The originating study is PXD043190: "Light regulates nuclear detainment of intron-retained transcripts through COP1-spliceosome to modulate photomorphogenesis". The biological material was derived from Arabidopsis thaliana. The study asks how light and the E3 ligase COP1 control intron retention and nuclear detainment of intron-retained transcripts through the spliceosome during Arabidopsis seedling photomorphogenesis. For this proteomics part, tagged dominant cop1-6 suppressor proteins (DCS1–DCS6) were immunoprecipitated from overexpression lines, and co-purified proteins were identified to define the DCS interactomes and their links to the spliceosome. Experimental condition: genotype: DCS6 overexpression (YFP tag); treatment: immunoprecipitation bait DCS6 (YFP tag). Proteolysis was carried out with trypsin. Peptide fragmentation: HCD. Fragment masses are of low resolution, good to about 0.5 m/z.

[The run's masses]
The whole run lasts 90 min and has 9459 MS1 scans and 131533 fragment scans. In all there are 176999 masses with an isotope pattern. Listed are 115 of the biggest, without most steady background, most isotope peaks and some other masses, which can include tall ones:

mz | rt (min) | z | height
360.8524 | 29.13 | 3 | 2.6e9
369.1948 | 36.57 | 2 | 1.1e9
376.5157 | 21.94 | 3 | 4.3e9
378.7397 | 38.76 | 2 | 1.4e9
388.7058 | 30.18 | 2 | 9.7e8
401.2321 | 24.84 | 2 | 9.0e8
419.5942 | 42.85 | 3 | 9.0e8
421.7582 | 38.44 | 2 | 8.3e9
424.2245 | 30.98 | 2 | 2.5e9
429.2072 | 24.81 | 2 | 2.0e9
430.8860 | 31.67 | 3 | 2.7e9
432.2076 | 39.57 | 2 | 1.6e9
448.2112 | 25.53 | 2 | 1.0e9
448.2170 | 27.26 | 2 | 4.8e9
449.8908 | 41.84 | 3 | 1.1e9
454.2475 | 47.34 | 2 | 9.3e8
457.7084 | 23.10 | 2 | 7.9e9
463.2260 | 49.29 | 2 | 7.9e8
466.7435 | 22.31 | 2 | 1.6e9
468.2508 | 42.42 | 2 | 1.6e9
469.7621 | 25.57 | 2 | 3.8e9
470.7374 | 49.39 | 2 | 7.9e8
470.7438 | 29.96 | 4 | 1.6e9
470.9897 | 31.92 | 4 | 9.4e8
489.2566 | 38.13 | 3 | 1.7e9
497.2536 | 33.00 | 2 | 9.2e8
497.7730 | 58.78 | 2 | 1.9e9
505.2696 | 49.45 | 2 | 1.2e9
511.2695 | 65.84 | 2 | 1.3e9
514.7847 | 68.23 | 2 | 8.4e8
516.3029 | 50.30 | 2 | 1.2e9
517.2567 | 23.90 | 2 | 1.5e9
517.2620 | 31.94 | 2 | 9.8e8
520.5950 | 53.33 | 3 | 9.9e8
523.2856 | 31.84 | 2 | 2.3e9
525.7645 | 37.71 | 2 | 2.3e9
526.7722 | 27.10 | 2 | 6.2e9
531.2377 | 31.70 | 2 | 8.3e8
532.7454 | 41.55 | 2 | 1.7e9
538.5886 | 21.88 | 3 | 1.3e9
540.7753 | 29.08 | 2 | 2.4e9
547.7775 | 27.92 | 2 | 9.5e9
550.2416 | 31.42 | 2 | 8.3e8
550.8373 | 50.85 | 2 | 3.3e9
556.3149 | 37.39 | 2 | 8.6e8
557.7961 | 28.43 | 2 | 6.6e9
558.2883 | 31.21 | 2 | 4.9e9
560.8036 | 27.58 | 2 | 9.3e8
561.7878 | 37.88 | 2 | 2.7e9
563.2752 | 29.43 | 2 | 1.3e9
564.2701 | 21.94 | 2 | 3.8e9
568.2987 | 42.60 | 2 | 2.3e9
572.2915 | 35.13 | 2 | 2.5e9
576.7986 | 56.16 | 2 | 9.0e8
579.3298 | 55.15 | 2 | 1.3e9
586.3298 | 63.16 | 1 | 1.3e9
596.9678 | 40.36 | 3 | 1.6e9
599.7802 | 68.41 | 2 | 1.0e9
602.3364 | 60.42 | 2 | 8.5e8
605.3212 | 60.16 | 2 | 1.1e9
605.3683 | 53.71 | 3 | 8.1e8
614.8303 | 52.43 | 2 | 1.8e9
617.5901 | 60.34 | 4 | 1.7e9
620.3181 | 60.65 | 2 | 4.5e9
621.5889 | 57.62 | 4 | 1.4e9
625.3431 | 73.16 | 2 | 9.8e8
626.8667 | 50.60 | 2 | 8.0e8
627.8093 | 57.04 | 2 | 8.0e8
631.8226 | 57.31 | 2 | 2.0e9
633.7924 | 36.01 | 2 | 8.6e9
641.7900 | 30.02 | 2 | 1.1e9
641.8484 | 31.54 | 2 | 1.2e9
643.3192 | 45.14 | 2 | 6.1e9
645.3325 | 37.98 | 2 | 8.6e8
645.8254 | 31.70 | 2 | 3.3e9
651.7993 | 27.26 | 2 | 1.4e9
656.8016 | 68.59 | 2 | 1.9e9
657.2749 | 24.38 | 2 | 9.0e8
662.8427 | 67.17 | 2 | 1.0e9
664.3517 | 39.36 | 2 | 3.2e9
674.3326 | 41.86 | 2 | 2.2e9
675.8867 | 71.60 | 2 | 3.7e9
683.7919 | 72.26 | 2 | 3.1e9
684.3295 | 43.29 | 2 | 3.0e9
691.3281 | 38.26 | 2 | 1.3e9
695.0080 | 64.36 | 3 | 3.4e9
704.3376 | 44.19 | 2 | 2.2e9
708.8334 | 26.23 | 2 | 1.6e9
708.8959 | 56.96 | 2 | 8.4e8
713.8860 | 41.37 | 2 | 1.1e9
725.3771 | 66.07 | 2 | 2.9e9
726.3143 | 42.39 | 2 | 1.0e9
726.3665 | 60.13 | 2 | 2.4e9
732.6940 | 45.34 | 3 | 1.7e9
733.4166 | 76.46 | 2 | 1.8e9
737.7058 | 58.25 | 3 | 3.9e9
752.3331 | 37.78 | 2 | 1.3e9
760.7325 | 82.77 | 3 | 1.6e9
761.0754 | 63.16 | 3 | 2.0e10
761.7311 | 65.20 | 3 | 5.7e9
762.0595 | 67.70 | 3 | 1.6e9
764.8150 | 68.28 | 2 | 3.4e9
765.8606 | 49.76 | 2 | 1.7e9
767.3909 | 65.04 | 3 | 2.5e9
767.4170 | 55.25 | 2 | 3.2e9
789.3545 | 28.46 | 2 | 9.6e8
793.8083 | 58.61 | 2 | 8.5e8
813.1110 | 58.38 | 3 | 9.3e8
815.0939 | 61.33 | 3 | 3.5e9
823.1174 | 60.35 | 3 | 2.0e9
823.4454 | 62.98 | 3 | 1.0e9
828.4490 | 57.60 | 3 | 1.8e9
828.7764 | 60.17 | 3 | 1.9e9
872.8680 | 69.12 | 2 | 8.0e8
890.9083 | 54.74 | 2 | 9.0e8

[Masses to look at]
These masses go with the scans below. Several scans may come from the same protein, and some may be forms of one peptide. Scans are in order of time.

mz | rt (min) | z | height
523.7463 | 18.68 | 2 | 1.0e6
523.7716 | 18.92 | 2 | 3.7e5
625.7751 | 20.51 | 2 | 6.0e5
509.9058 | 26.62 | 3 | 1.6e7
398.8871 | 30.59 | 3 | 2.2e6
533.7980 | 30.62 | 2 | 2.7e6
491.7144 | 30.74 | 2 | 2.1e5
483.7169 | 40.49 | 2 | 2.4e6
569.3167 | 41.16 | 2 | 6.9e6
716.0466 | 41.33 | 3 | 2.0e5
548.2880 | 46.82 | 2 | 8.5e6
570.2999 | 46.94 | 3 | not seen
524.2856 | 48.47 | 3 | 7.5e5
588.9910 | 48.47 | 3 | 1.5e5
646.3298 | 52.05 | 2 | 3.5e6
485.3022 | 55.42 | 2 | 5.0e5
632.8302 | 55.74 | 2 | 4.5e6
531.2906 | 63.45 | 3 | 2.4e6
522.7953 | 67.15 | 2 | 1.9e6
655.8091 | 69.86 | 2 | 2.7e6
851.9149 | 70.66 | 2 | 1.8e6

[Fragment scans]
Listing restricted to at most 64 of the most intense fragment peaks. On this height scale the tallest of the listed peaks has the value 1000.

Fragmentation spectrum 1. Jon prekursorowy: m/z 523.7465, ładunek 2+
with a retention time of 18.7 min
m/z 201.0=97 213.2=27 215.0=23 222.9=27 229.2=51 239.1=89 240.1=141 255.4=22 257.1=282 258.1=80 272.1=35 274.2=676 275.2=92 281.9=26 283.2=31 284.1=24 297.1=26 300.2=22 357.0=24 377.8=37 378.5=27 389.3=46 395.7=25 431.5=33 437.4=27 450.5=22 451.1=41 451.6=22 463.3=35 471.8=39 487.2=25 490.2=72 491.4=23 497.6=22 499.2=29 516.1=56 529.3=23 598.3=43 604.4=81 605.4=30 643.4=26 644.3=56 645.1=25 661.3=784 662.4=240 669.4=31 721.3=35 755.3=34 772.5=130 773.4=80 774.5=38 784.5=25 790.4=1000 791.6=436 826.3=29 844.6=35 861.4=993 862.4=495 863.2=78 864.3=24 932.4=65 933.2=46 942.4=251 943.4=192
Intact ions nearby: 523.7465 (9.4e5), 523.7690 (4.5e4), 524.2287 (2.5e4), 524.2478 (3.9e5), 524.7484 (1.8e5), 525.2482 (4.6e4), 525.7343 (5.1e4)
Leading candidate: NAAEGNTDVR (prob. 0.99)
Protein: Importin subunit beta-1 (KPNB1, Q9FJD4)
Ion assignments:
| m/z | ion |
|---|---|
| 229.2 | a3 |
| 239.1 | b3-18 |
| 240.1 | b3-17 |
| 257.1 | b3 |
| 274.2 | y2 |
| 389.3 | y3 |
| 395.7 | y7^2 |
| 490.2 | y4 |
| 604.4 | y5 |
| 605.4 | y5 iso1 |
| 643.4 | y6-18 |
| 661.3 | y6 |
| 662.4 | y6 iso1 |
| 755.3 | b8-18 |
| 772.5 | y7-18 |
| 790.4 | y7 |
| 861.4 | y8 |
| 862.4 | y8 iso1 |
| 932.4 | y9 |
| 933.2 | y9 iso1 |

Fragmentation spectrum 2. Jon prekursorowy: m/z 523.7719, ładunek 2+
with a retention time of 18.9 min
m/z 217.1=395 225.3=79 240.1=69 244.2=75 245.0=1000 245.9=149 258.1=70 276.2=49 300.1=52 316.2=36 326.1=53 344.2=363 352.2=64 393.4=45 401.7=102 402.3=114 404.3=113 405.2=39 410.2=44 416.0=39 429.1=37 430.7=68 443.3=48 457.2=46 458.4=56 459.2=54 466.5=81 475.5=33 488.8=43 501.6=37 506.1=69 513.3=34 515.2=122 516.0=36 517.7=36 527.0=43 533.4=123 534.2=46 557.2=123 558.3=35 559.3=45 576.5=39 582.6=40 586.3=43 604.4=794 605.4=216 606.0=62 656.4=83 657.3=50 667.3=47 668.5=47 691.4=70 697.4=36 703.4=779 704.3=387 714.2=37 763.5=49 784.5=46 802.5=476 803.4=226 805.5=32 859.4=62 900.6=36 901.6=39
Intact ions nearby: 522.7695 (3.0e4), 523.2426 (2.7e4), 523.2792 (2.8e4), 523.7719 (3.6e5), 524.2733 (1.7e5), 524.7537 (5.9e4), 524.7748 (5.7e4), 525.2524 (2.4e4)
Leading candidate: DEVVAEKEK (prob. 0.99)
Protein: hypothetical protein (AT9943_LOCUS17204, A0A7G2F590)
Ion assignments:
| m/z | ion |
|---|---|
| 217.1 | a2 |
| 245.0 | b2 |
| 276.2 | y2 |
| 316.2 | a3 |
| 326.1 | b3-18 |
| 344.2 | b3 |
| 401.7 | y7^2 |
| 404.3 | y3 |
| 405.2 | y3 iso1 |
| 443.3 | b4 |
| 466.5 | y8^2 |
| 533.4 | y4 |
| 534.2 | y4 iso1 |
| 586.3 | y5-18 |
| 604.4 | y5 |
| 605.4 | y5 iso1 |
| 703.4 | y6 |
| 704.3 | y6 iso1 |
| 784.5 | y7-18 |
| 802.5 | y7 |
| 803.4 | y7 iso1 |
| 900.6 | b8 |

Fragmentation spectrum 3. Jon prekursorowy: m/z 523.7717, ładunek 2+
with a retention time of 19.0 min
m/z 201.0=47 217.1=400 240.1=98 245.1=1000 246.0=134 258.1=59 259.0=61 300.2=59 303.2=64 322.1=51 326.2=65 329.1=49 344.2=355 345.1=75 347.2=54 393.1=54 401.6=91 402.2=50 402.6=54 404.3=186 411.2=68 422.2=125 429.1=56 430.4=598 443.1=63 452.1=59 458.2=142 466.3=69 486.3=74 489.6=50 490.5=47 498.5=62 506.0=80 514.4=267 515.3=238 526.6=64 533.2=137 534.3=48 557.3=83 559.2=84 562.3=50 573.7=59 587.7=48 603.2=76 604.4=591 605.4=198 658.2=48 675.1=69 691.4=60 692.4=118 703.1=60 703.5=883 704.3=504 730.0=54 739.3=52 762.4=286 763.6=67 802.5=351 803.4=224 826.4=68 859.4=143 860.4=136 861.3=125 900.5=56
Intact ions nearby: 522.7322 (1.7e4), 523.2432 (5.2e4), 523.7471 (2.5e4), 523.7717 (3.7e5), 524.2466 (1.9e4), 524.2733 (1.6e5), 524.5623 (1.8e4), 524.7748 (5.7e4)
The same precursor as scan 2 and at about the same time. The peaks in common include scan 2's b3, b8, y3, y4, y5, y6, y7 and y8^2.
Leading candidate: DEVVAEKEK (prob. 0.99)
Protein: hypothetical protein (AT9943_LOCUS17204, A0A7G2F590)
Ion assignments:
| m/z | ion |
|---|---|
| 217.1 | a2 |
| 245.1 | b2 |
| 326.2 | b3-18 |
| 344.2 | b3 |
| 404.3 | y3 |
| 466.3 | y8^2 |
| 514.4 | b5 |
| 533.2 | y4 |
| 534.3 | y4 iso1 |
| 604.4 | y5 |
| 605.4 | y5 iso1 |
| 703.5 | y6 |
| 704.3 | y6 iso1 |
| 802.5 | y7 |
| 803.4 | y7 iso1 |
| 900.5 | b8 |

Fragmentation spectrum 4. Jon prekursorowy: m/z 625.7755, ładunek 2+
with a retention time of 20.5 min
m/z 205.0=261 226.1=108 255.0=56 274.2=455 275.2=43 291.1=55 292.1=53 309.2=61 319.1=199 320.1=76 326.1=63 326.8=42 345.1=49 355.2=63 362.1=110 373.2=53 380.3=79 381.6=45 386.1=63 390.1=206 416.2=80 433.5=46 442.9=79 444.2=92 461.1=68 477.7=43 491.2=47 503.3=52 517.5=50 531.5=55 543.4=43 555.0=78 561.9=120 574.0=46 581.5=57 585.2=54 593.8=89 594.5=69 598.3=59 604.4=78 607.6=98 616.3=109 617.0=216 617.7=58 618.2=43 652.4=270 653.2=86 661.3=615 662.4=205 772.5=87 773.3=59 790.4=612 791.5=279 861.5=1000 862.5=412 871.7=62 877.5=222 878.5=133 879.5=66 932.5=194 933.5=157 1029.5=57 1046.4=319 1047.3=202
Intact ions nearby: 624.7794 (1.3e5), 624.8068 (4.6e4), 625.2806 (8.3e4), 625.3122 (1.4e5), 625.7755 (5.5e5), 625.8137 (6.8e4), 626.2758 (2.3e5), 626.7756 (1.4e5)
Relative to scan 1, this peptide measures about 204.06 Da heavier. Recurring here: scan 1's y2, y5, y6, y7, y8 and y9. Moved by the same mass: scan 1's b3 to 461.1 (b5 here).
Leading candidate: GM[+15.9949]NAAEGNTDVR (prob. 0.99)
Protein: Importin subunit beta-1 (KPNB1, Q9FJD4)
Ion assignments:
| m/z | ion |
|---|---|
| 205.0 | b2 |
| 274.2 | y2 |
| 291.1 | a3 |
| 319.1 | b3 |
| 362.1 | a4 |
| 373.2 | b4-17 |
| 390.1 | b4 |
| 444.2 | b5-17 |
| 461.1 | b5 |
| 604.4 | y5 |
| 617.0 | prec-18^2 |
| 661.3 | y6 |
| 662.4 | y6 iso1 |
| 790.4 | y7 |
| 791.5 | y7 iso1 |
| 861.5 | y8 |
| 932.5 | y9 |
| 1029.5 | y10-17 |
| 1046.4 | y10 |
| 1047.3 | y10 iso1 |

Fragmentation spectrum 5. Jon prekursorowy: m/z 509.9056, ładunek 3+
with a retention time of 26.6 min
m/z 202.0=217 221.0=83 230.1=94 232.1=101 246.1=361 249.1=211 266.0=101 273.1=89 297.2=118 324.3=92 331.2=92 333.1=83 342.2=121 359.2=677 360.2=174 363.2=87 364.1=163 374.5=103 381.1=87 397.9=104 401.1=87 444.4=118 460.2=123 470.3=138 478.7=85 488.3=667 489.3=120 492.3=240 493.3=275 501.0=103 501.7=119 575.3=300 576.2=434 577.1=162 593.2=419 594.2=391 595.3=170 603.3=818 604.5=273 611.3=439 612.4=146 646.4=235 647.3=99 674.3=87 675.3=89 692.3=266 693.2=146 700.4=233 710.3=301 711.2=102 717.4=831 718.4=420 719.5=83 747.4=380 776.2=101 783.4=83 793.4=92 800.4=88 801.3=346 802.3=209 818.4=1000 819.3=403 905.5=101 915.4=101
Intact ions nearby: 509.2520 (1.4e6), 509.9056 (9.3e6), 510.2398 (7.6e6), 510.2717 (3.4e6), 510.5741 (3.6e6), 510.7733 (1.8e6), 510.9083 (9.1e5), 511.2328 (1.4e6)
Leading candidate: unassigned

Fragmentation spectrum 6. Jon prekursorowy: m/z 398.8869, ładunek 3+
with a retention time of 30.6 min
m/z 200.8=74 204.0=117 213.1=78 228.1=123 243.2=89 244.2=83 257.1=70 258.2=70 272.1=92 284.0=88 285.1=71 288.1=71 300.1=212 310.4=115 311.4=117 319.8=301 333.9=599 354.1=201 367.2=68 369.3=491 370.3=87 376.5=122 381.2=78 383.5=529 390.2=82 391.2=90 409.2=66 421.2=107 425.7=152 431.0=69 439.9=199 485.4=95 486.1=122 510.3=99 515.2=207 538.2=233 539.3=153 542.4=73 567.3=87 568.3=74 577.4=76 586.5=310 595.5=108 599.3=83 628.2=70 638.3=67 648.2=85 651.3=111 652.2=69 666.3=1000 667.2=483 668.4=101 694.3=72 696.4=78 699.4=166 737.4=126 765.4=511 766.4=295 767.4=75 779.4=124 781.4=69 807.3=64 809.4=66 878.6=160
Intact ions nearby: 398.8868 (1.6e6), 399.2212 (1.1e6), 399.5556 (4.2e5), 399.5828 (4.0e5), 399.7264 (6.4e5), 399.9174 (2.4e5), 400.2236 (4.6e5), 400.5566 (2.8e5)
Leading candidate: VKEGDHVIIGQ (prob. 0.80)
Protein: Small ribosomal subunit protein uS17x (RPS11C, P42733), if the peptide is right
Ion assignments:
| m/z | ion |
|---|---|
| 204.0 | y2 |
| 228.1 | b2 |
| 300.1 | y3-17 |
| 333.9 | y6^2 or b6^2 |
| 383.5 | b7^2 |
| 391.2 | y7^2 |
| 439.9 | b8^2 |
| 666.3 | y6 or b6 |
| 765.4 | b7 |
| 766.4 | b7 iso1 |
| 781.4 | y7 |
| 878.6 | b8 |

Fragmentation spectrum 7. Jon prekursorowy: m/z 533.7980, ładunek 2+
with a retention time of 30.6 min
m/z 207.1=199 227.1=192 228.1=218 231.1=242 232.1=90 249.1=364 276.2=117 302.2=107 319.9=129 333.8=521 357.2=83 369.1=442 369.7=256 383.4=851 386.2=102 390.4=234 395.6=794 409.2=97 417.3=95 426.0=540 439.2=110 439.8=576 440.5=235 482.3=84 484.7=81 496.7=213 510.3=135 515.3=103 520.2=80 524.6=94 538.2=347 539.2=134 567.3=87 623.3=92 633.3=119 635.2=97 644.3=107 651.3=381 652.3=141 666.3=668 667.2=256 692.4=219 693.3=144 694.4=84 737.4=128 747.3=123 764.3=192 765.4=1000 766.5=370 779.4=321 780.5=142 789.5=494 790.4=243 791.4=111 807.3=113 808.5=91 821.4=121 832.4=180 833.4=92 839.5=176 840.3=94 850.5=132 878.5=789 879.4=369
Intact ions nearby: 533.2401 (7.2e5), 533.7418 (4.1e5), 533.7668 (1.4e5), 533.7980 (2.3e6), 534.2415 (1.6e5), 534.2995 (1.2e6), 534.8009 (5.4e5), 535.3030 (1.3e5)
Leading candidate: VKEGDHVIIG (prob. 0.99)
Protein: Small ribosomal subunit protein uS17x (RPS11C, P42733)
Ion assignments:
| m/z | ion |
|---|---|
| 228.1 | b2 |
| 302.2 | y3 |
| 333.8 | b6^2 |
| 357.2 | b3 |
| 383.4 | b7^2 or y4-18 |
| 386.2 | a4 |
| 439.8 | b8^2 |
| 520.2 | y5-18 |
| 538.2 | y5 |
| 539.2 | y5 iso1 |
| 666.3 | b6 |
| 667.2 | b6 iso1 |
| 692.4 | y7-18 |
| 747.3 | b7-18 |
| 765.4 | b7 |
| 766.5 | b7 iso1 |
| 821.4 | y8-18 |
| 839.5 | y8 |
| 840.3 | y8 iso1 |
| 878.5 | b8 |
| 879.4 | b8 iso1 |

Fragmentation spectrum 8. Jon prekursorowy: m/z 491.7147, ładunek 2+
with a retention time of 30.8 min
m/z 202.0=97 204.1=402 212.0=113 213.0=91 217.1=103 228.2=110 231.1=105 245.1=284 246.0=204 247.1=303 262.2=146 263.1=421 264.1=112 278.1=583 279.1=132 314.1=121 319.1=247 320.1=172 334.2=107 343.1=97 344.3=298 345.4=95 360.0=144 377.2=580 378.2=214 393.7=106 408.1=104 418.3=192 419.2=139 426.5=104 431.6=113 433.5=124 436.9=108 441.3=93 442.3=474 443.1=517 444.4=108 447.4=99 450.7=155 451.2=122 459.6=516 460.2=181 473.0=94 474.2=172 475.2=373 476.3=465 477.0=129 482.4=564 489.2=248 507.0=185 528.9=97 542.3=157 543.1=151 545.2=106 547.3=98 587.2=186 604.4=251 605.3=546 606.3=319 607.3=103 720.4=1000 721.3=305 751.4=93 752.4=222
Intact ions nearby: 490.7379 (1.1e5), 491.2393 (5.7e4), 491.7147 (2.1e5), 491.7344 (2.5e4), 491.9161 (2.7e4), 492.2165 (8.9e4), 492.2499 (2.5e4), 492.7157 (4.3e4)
Leading candidate: DM[+15.9949]DEVVMK (prob. 0.99)
Protein: Importin subunit beta-1 (KPNB1, Q9FJD4)
Ion assignments:
| m/z | ion |
|---|---|
| 245.1 | b2-18 |
| 263.1 | b2 |
| 278.1 | y2 |
| 360.0 | b3-18 |
| 377.2 | y3 |
| 476.3 | y4 |
| 482.4 | prec-18^2 |
| 489.2 | b4-18 |
| 507.0 | b4 |
| 605.3 | y5 |
| 720.4 | y6 |
| 721.3 | y6 iso1 |

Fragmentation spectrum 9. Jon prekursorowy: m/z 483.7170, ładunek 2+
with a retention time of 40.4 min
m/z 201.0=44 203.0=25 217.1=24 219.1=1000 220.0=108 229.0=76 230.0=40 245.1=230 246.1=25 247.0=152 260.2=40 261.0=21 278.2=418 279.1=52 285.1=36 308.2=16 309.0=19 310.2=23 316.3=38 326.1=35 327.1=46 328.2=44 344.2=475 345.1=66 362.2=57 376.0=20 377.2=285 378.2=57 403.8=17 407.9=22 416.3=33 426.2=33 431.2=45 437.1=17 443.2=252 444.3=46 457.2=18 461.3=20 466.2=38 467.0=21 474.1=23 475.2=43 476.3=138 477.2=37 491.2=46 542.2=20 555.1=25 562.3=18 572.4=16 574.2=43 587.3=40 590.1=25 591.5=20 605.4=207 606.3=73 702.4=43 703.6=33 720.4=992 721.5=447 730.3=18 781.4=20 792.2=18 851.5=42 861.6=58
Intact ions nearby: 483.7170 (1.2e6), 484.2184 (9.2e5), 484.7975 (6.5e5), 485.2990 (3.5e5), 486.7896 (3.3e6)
Against scan 8, the neutral mass is about 16.00 Da lighter. The peaks in common include scan 8's y2, y3, y4, y5 and y6. Shifted by that mass: scan 8's b2 to 247.0, b4 to 491.2.
Leading candidate: DMDEVVMK (prob. 0.99)
Protein: Importin subunit beta-1 (KPNB1, Q9FJD4)
Ion assignments:
| m/z | ion |
|---|---|
| 219.1 | a2 |
| 229.0 | b2-18 |
| 247.0 | b2 |
| 260.2 | y2-18 |
| 278.2 | y2 |
| 344.2 | b3-18 |
| 362.2 | b3 |
| 377.2 | y3 |
| 378.2 | y3 iso1 |
| 426.2 | y7^2 |
| 476.3 | y4 |
| 477.2 | y4 iso1 |
| 491.2 | b4 |
| 587.3 | y5-18 |
| 590.1 | b5 |
| 605.4 | y5 |
| 606.3 | y5 iso1 |
| 702.4 | y6-18 |
| 720.4 | y6 |
| 721.5 | y6 iso1 |
| 851.5 | y7 |

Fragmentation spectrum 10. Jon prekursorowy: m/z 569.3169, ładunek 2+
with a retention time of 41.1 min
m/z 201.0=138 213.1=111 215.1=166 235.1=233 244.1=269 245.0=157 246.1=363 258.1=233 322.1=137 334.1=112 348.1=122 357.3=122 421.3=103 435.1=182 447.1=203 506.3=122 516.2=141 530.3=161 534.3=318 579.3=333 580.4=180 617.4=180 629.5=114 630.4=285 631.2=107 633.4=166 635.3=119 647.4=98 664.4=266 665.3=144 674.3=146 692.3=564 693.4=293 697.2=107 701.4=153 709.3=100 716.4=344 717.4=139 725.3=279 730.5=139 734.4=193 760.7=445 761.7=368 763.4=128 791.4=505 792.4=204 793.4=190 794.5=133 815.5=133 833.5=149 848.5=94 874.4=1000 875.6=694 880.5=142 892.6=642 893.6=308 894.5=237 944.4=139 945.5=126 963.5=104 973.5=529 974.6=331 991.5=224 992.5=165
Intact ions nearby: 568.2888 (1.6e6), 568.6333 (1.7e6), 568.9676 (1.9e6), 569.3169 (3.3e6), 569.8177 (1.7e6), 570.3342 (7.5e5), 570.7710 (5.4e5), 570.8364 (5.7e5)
Leading candidate: SAVSPHIVTVQ (prob. 0.99)
Protein: hypothetical protein (AT9943_LOCUS17204, A0A7G2F590)
Ion assignments:
| m/z | ion |
|---|---|
| 246.1 | y2 |
| 258.1 | b3 |
| 579.3 | b6 |
| 664.4 | a7 |
| 674.3 | b7-18 |
| 692.3 | b7 |
| 693.4 | b7 iso1 |
| 791.4 | b8 |
| 792.4 | b8 iso1 |
| 793.4 | y7 |
| 874.4 | b9-18 |
| 875.6 | b9-18 iso1 |
| 880.5 | y8 |
| 892.6 | b9 |
| 893.6 | b9 iso1 |
| 973.5 | b10-18 |
| 974.6 | b10-18 iso1 |
| 991.5 | b10 |
| 992.5 | b10 iso1 |

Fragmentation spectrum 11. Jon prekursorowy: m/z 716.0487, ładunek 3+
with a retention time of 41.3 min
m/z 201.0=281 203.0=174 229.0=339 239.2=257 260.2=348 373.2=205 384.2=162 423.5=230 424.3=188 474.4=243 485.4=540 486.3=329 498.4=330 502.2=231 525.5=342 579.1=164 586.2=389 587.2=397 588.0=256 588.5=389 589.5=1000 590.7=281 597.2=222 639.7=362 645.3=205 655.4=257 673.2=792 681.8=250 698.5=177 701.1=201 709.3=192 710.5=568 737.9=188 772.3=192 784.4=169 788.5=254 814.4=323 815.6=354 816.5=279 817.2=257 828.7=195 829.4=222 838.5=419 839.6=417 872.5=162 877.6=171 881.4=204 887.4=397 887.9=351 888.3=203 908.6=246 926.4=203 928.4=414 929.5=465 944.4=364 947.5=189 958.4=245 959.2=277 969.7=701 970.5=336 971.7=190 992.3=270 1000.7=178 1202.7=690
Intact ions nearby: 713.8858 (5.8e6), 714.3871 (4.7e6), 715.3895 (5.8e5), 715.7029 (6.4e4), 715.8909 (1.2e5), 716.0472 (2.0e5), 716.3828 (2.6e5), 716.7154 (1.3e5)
Leading candidate: TETHWEAHGKPAVETVILK (prob. 0.99)
Protein: hypothetical protein (AT9943_LOCUS17204, A0A7G2F590)
Ion assignments:
| m/z | ion |
|---|---|
| 203.0 | a2 |
| 260.2 | y2 |
| 373.2 | y3 |
| 485.4 | y9^2 |
| 498.4 | y14^3 |
| 525.5 | b9^2 or b14^3 |
| 589.5 | b10^2 |
| 639.7 | y17^3 |
| 655.4 | b5 |
| 673.2 | b12^2 or y13-18^2 |
| 681.8 | y13^2 |
| 784.4 | b6 |
| 872.5 | y8 |
| 887.4 | b16^2 |
| 944.4 | b17^2 |
| 958.4 | y17^2 |
| 969.7 | y9 |
| 970.5 | y9 iso1 |
| 1000.7 | b18^2 |

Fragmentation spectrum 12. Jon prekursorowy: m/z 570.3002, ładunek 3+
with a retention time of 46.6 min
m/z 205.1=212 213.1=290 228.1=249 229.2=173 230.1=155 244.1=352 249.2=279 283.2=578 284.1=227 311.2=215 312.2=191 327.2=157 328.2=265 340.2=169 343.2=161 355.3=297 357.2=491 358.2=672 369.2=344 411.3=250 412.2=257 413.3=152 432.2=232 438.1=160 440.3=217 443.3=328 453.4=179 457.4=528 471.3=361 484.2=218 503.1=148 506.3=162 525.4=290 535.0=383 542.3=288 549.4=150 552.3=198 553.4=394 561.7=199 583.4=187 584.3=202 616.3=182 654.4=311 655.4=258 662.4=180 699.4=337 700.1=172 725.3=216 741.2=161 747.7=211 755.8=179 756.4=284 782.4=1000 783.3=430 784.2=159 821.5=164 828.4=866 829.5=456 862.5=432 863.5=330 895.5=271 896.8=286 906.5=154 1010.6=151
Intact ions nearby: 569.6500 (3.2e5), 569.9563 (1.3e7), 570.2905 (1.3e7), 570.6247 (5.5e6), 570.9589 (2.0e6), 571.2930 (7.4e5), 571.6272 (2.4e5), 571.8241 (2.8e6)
Leading candidate: VVLASDNDLGAAVEHAK (prob. 0.99)
Protein: CBS domain-containing protein CBSCBSPB4 (CBSCBSPB4, Q0WLC7)
Ion assignments:
| m/z | ion |
|---|---|
| 355.3 | y3 |
| 443.3 | y13^3 |
| 484.2 | y4 |
| 583.4 | y5 |
| 654.4 | y6 |
| 699.4 | b7 or y14^2 |
| 725.3 | y7 |
| 755.8 | y15^2 |
| 782.4 | y8 |
| 783.3 | y8 iso1 |
| 895.5 | y9 |
| 1010.6 | y10 |

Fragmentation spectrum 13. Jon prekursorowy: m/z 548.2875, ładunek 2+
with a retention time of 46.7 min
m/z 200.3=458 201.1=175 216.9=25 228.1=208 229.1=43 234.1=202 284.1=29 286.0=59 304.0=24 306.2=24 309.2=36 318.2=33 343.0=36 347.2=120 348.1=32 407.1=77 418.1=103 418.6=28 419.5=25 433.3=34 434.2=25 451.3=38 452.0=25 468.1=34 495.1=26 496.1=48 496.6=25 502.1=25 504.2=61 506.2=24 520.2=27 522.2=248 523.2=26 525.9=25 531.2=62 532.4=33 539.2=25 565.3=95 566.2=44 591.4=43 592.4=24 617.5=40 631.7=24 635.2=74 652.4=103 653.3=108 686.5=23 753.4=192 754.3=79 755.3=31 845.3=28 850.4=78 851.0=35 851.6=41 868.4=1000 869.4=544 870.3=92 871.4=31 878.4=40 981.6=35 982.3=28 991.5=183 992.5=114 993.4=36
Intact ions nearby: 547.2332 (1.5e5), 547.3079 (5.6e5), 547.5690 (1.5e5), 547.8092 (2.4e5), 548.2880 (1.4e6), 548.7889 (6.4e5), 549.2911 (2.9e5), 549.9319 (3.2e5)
Leading candidate: NIDTSFAISK (prob. 0.99)
Protein: Peroxidase 67 (PER67, Q9LVL2)
Ion assignments:
| m/z | ion |
|---|---|
| 200.3 | a2 |
| 228.1 | b2 |
| 234.1 | y2 |
| 347.2 | y3 |
| 418.1 | y4 |
| 531.2 | b5 |
| 565.3 | y5 |
| 566.2 | y5 iso1 |
| 652.4 | y6 |
| 753.4 | y7 |
| 754.3 | y7 iso1 |
| 845.3 | b8-17 |
| 850.4 | y8-18 |
| 868.4 | y8 |
| 869.4 | y8 iso1 |
| 981.6 | y9 |

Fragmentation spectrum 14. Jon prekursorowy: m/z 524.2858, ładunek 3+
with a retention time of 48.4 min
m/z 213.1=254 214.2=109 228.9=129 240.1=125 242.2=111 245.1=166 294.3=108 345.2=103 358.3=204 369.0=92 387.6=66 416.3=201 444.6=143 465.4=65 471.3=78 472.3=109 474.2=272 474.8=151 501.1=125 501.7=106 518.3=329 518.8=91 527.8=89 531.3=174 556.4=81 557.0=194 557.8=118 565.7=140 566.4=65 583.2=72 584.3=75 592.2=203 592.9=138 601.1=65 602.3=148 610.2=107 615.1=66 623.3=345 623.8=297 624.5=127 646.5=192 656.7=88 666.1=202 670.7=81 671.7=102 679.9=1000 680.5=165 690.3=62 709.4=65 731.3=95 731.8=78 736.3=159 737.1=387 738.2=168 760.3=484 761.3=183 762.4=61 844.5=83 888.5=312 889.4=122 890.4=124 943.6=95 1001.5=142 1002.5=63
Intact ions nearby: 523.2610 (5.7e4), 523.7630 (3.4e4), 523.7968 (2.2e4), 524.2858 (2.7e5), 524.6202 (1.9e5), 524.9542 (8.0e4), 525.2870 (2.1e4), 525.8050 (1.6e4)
Leading candidate: VLIDELKNDDIQR (prob. 0.99)
Protein: Serine/threonine-protein phosphatase 2A 65 kDa regulatory subunit A gamma isoform (PP2AA3, Q38951)
Ion assignments:
| m/z | ion |
|---|---|
| 213.1 | b2 |
| 416.3 | y3 |
| 444.6 | y7^2 |
| 518.3 | prec-18^3 |
| 531.3 | y4 |
| 565.7 | y9^2 |
| 623.3 | y10^2 |
| 679.9 | y11^2 |
| 736.3 | y12^2 |
| 760.3 | y6 |
| 761.3 | y6 iso1 |
| 888.5 | y7 |
| 889.4 | y7 iso1 |
| 1001.5 | y8 |
| 1002.5 | y8 iso1 |

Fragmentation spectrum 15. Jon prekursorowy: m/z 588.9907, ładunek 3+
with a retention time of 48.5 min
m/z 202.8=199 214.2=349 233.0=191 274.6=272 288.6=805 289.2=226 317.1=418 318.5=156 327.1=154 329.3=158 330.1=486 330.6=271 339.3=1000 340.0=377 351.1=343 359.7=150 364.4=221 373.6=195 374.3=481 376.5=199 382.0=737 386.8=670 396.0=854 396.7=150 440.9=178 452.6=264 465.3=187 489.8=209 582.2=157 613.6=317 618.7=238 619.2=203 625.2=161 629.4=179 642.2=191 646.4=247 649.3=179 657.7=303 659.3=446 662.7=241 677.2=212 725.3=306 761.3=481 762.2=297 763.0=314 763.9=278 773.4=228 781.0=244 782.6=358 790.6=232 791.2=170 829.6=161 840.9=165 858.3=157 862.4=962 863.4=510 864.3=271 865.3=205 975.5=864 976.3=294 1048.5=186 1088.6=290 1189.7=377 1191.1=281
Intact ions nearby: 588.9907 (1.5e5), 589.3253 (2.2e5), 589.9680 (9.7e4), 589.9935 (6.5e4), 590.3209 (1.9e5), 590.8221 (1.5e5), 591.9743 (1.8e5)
Leading candidate: GRHPQTILTDIDTGLK (prob. 0.99)
Protein: Putative protein FAR1-RELATED SEQUENCE 10 (FRS10, Q9LKR4)
Ion assignments:
| m/z | ion |
|---|---|
| 214.2 | b2 |
| 288.6 | b5^2 |
| 317.1 | y3 |
| 339.3 | b6^2 |
| 351.1 | b3 |
| 396.0 | b7^2 |
| 646.4 | y6 |
| 649.3 | a6 |
| 659.3 | y12^2 |
| 677.2 | b6 |
| 725.3 | b13^2 |
| 761.3 | y7 |
| 762.2 | y7 iso1 |
| 773.4 | b7-17 |
| 862.4 | y8 |
| 863.4 | y8 iso1 |
| 975.5 | y9 |
| 976.3 | y9 iso1 |
| 1088.6 | y10 |
| 1189.7 | y11 |

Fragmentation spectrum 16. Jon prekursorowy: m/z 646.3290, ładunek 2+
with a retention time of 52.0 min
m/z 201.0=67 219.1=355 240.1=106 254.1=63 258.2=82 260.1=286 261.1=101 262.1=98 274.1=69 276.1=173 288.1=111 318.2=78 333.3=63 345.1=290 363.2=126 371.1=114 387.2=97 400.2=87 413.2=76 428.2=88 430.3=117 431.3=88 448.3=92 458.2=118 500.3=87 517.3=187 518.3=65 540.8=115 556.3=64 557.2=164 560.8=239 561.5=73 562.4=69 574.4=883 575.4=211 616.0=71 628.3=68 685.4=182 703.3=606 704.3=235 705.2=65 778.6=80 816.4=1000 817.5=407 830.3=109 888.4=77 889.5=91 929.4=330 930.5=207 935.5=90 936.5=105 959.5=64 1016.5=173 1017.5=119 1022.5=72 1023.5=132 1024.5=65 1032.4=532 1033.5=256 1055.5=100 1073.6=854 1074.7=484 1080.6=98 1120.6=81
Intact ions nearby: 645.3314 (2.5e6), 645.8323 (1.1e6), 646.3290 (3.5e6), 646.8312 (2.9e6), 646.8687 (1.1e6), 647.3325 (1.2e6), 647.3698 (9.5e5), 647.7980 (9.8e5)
Leading candidate: AFGSILEGPSADK (prob. 0.99)
Protein: Importin subunit beta-1 (KPNB1, Q9FJD4)
Ion assignments:
| m/z | ion |
|---|---|
| 201.0 | b2-18 |
| 219.1 | b2 |
| 258.2 | b3-18 |
| 262.1 | y2 |
| 276.1 | b3 |
| 333.3 | y3 |
| 345.1 | b4-18 |
| 363.2 | b4 |
| 448.3 | a5 |
| 458.2 | b5-18 |
| 517.3 | y5 |
| 518.3 | y5 iso1 |
| 556.3 | y6-18 |
| 557.2 | y6-17 |
| 574.4 | y6 |
| 575.4 | y6 iso1 |
| 703.3 | y7 |
| 704.3 | y7 iso1 |
| 816.4 | y8 |
| 817.5 | y8 iso1 |
| 929.4 | y9 |
| 930.5 | y9 iso1 |
| 959.5 | b10 |
| 1016.5 | y10 |
| 1017.5 | y10 iso1 |
| 1055.5 | y11-18 |
| 1073.6 | y11 |
| 1074.7 | y11 iso1 |

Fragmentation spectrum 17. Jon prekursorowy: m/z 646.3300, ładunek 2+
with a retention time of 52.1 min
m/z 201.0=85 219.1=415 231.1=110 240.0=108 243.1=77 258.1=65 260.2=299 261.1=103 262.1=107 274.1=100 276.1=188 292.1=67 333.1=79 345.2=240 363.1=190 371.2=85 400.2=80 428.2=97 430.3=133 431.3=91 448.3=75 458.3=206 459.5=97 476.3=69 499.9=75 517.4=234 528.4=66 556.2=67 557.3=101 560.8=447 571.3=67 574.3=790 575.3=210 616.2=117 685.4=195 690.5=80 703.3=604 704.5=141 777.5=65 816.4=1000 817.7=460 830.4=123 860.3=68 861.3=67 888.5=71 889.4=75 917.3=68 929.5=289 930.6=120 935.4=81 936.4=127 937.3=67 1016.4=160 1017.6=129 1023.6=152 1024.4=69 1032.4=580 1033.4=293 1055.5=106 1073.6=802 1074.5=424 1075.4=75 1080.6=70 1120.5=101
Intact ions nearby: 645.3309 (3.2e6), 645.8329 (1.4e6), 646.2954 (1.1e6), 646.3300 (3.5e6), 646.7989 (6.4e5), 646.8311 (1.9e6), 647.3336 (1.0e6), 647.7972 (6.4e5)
Same precursor as scan 16 and at about the same time. Recurring here: scan 16's y2, y3, y6, y7, y8, y9, y10 and y11.
Leading candidate: AFGSILEGPSADK (prob. 0.99)
Protein: Importin subunit beta-1 (KPNB1, Q9FJD4)
Ion assignments:
| m/z | ion |
|---|---|
| 201.0 | b2-18 |
| 219.1 | b2 |
| 258.1 | b3-18 |
| 262.1 | y2 |
| 276.1 | b3 |
| 333.1 | y3 |
| 345.2 | b4-18 |
| 363.1 | b4 |
| 448.3 | a5 |
| 458.3 | b5-18 |
| 476.3 | b5 |
| 499.9 | y10-18^2 |
| 528.4 | y11-18^2 |
| 556.2 | y6-18 |
| 557.3 | y6-17 |
| 571.3 | b6-18 |
| 574.3 | y6 |
| 575.3 | y6 iso1 |
| 703.3 | y7 |
| 704.5 | y7 iso1 |
| 816.4 | y8 |
| 929.5 | y9 |
| 930.6 | y9 iso1 |
| 1016.4 | y10 |
| 1017.6 | y10 iso1 |
| 1055.5 | y11-18 |
| 1073.6 | y11 |
| 1074.5 | y11 iso1 |

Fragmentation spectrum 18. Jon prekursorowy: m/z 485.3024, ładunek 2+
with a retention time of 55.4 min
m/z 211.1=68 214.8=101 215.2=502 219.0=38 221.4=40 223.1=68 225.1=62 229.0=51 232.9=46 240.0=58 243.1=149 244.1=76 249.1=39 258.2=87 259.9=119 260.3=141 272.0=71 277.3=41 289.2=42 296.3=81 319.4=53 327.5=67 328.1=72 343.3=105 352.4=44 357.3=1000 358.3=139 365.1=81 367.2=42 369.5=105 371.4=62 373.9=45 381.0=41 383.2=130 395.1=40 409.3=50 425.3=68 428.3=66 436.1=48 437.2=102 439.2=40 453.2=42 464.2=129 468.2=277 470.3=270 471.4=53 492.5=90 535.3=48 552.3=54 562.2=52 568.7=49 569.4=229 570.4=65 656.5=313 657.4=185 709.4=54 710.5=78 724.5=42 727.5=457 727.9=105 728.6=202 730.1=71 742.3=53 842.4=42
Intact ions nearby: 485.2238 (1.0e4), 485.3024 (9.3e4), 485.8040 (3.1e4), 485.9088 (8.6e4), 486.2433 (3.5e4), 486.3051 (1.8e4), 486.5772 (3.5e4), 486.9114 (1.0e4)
Leading candidate: ELASVIPIK (prob. 0.99)
Protein: Probable methyltransferase PMT14 (At4g18030, Q94EJ6)
Ion assignments:
| m/z | ion |
|---|---|
| 215.2 | a2 |
| 243.1 | b2 |
| 260.3 | y2 |
| 296.3 | b3-18 |
| 357.3 | y3 |
| 358.3 | y3 iso1 |
| 383.2 | b4-18 |
| 470.3 | y4 |
| 471.4 | y4 iso1 |
| 569.4 | y5 |
| 570.4 | y5 iso1 |
| 656.5 | y6 |
| 727.5 | y7 |

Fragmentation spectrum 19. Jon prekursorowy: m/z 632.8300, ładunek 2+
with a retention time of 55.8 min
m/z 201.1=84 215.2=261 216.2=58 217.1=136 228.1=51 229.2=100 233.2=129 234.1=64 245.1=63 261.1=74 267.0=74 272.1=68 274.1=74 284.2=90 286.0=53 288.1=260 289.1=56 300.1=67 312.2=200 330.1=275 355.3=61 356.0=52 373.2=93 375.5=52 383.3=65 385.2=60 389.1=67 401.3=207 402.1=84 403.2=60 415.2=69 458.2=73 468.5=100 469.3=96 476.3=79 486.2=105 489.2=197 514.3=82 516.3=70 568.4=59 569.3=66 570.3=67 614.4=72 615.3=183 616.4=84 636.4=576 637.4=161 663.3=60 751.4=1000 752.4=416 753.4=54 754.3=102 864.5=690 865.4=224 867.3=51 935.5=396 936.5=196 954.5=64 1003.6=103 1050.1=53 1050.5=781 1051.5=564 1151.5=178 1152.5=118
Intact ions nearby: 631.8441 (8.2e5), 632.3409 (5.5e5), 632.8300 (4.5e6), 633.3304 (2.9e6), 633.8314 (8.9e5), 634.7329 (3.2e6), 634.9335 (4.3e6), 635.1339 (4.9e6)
Leading candidate: LTDALDFSQVR (prob. 0.99)
Protein: GATA-type transcription activator N-terminal domain-containing protein (At3g56290, A0A384KZA2)
Ion assignments:
| m/z | ion |
|---|---|
| 215.2 | b2 |
| 274.1 | y2 |
| 312.2 | b3-18 |
| 330.1 | b3 |
| 373.2 | a4 |
| 383.3 | b4-18 |
| 385.2 | y3-17 |
| 401.3 | b4 |
| 468.5 | y8^2 |
| 489.2 | y4 |
| 514.3 | b5 |
| 636.4 | y5 |
| 637.4 | y5 iso1 |
| 751.4 | y6 |
| 752.4 | y6 iso1 |
| 864.5 | y7 |
| 865.4 | y7 iso1 |
| 935.5 | y8 |
| 936.5 | y8 iso1 |
| 1050.5 | y9 |
| 1051.5 | y9 iso1 |
| 1151.5 | y10 |
| 1152.5 | y10 iso1 |

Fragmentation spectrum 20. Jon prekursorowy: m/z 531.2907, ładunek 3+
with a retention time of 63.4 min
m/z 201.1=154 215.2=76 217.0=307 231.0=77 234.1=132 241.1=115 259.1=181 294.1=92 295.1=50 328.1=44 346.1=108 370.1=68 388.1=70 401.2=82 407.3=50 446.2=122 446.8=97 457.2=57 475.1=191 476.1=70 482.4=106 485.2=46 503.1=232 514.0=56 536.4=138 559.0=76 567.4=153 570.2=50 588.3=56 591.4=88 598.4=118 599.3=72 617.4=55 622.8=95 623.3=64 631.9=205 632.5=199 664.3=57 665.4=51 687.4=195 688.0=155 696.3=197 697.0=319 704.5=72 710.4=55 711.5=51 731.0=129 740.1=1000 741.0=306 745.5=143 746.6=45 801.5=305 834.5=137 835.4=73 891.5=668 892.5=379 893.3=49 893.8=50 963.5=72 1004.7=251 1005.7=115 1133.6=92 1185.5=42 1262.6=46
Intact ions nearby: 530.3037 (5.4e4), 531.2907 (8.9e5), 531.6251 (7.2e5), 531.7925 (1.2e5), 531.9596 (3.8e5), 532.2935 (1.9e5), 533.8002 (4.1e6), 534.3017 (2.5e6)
Leading candidate: LSEEEIGGLKELFK (prob. 0.99)
Protein: Calcium-dependent protein kinase 4 (CPK4, Q38869) (or a close relative)
Ion assignments:
| m/z | ion |
|---|---|
| 201.1 | b2 |
| 294.1 | y2 |
| 407.3 | y3 |
| 446.2 | y8^2 |
| 503.1 | y9^2 |
| 536.4 | y4 |
| 567.4 | y10^2 |
| 570.2 | b5-18 |
| 588.3 | b5 |
| 631.9 | y11^2 |
| 664.3 | y5 |
| 687.4 | y12-18^2 |
| 696.3 | y12^2 |
| 731.0 | y13-18^2 |
| 740.1 | y13^2 |
| 834.5 | y7 |
| 835.4 | y7 iso1 |
| 891.5 | y8 |
| 892.5 | y8 iso1 |
| 1004.7 | y9 |
| 1005.7 | y9 iso1 |
| 1133.6 | y10 |
| 1185.5 | b11 |
| 1262.6 | y11 |

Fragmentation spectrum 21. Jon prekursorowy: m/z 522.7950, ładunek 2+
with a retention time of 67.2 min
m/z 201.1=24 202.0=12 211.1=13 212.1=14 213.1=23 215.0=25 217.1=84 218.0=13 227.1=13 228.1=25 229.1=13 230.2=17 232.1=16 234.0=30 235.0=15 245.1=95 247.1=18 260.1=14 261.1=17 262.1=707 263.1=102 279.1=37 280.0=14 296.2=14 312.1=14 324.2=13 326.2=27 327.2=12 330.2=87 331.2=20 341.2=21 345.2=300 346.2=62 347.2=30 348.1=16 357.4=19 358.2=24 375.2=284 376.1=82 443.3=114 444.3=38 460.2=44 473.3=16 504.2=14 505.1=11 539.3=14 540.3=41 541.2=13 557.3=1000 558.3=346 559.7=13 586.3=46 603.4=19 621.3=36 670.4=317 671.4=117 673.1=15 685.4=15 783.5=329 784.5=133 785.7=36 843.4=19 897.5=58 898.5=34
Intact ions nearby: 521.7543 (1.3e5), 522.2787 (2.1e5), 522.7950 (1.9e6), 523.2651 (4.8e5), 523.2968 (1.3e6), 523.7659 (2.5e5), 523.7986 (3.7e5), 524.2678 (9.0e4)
Leading candidate: FNLLPDLGR (prob. 0.99)
Protein: Histone-lysine N-methyltransferase SUVR5 (SUVR5, O64827)
Ion assignments:
| m/z | ion |
|---|---|
| 215.0 | y2-17 |
| 234.0 | a2 |
| 245.1 | b2-17 |
| 262.1 | b2 |
| 279.1 | y5^2 |
| 345.2 | y3 |
| 358.2 | b3-17 |
| 375.2 | b3 |
| 376.1 | b3 iso1 |
| 540.3 | y5-17 |
| 541.2 | y5-17 iso1 |
| 557.3 | y5 |
| 558.3 | y5 iso1 |
| 670.4 | y6 |
| 671.4 | y6 iso1 |
| 783.5 | y7 |
| 784.5 | y7 iso1 |
| 897.5 | y8 |
| 898.5 | y8 iso1 |

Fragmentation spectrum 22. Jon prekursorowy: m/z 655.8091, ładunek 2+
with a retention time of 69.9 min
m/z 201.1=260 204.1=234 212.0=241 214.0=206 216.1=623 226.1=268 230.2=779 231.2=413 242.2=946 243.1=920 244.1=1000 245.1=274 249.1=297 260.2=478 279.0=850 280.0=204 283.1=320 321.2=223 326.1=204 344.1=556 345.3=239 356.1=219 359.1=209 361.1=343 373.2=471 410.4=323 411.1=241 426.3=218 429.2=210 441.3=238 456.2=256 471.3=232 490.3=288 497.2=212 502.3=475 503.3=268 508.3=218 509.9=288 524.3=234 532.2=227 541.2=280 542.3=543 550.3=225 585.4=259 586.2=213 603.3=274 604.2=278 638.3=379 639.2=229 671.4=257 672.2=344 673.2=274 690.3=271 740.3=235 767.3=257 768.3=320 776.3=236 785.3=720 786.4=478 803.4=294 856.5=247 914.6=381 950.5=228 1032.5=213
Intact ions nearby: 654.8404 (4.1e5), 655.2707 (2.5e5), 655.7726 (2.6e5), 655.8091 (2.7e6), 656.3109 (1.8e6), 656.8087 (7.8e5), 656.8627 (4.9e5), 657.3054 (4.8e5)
Leading candidate: NEEETSLFTQL (prob. 0.99)
Protein: GATA-type transcription activator N-terminal domain-containing protein (At3g56290, A0A384KZA2)
Ion assignments:
| m/z | ion |
|---|---|
| 216.1 | a2 |
| 226.1 | b2-18 |
| 242.2 | y2-18 |
| 244.1 | b2 |
| 260.2 | y2 |
| 356.1 | b3-17 |
| 361.1 | y3 |
| 373.2 | b3 |
| 490.3 | y4-18 |
| 502.3 | b4 |
| 508.3 | y4 |
| 603.3 | b5 |
| 690.3 | b6 |
| 785.3 | b7-18 |
| 803.4 | b7 |
| 950.5 | b8 |

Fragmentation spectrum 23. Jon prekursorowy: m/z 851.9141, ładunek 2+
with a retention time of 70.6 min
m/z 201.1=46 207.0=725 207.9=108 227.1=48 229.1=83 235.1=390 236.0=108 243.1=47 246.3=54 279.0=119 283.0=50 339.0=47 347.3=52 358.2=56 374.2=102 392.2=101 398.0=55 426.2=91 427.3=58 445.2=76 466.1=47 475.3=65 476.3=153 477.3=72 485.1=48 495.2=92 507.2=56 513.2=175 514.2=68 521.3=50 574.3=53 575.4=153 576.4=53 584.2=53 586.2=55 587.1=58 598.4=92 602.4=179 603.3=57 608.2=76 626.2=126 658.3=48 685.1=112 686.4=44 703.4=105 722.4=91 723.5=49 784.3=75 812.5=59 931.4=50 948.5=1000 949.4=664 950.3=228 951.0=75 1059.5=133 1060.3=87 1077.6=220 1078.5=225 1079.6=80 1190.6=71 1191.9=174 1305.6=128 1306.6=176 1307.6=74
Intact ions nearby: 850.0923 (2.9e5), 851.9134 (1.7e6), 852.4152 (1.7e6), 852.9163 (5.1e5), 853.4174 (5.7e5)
Leading candidate: SFYDLEPEFVETVK (prob. 0.99)
Protein: Flavonol 7-O-rhamnosyltransferase (UGT89C1, Q9LNE6)
Ion assignments:
| m/z | ion |
|---|---|
| 207.0 | a2 |
| 229.1 | y2-17 |
| 235.1 | b2 |
| 246.3 | y2 |
| 347.3 | y3 |
| 398.0 | b3 |
| 426.2 | y7^2 |
| 476.3 | y4 |
| 485.1 | a4 |
| 495.2 | b4-18 |
| 513.2 | b4 |
| 514.2 | b4 iso1 |
| 575.4 | y5 |
| 576.4 | y5 iso1 |
| 598.4 | a5 |
| 608.2 | b5-18 |
| 626.2 | b5 |
| 722.4 | y6 |
| 723.5 | y6 iso1 |
| 931.4 | y8-17 |
| 948.5 | y8 |
| 949.4 | y8 iso1 |
| 1059.5 | y9-18 |
| 1060.3 | y9-18 iso1 |
| 1077.6 | y9 |
| 1190.6 | y10 |
| 1305.6 | y11 |

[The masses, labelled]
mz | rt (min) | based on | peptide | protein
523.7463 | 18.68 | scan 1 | NAAEGNTDVR | KPNB1
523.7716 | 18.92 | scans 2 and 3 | DEVVAEKEK | hypothetical protein (A0A7G2F590)
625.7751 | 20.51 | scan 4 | GM[+15.9949]NAAEGNTDVR | KPNB1
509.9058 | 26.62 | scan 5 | unassigned | -
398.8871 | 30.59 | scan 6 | VKEGDHVIIGQ (uncertain) | RPS11C, if the peptide is right
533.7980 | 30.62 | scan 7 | VKEGDHVIIG | RPS11C
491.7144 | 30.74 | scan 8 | DM[+15.9949]DEVVMK | KPNB1
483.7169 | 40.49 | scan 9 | DMDEVVMK | KPNB1
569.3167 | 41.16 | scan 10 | SAVSPHIVTVQ | hypothetical protein (A0A7G2F590)
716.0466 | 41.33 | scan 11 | TETHWEAHGKPAVETVILK | hypothetical protein (A0A7G2F590)
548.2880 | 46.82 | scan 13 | NIDTSFAISK | PER67
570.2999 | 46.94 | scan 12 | VVLASDNDLGAAVEHAK | CBSCBSPB4
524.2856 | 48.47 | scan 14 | VLIDELKNDDIQR | PP2AA3
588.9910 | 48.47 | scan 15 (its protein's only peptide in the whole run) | GRHPQTILTDIDTGLK | FRS10 (rests on one peptide)
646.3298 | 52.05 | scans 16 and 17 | AFGSILEGPSADK | KPNB1
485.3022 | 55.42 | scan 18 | ELASVIPIK | At4g18030
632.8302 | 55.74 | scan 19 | LTDALDFSQVR | GATA-type transcription activator N-terminal domain-containing protein (A0A384KZA2)
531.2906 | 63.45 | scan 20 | LSEEEIGGLKELFK | CPK4 (or a close relative)
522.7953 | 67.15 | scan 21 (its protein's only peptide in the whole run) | FNLLPDLGR | SUVR5 (rests on one peptide)
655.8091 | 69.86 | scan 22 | NEEETSLFTQL | GATA-type transcription activator N-terminal domain-containing protein (A0A384KZA2)
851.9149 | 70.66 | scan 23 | SFYDLEPEFVETVK | UGT89C1

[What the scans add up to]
- Scans 1, 4, 8, 9, 16 and 17: 4 peptides of Importin subunit beta-1 (KPNB1, Q9FJD4). These scans cover residues 182-193, 390-402 and 804-811 of its 870 residues.
- Scans 2, 3, 10 and 11: 3 peptides of hypothetical protein (AT9943_LOCUS17204, A0A7G2F590). These scans cover residues 68-76, 221-239 and 294-304 of its 437 residues.
- Scans 19 and 22: 2 peptides of GATA-type transcription activator N-terminal domain-containing protein (At3g56290, A0A384KZA2). These scans cover residues 51-71 of its 173 residues.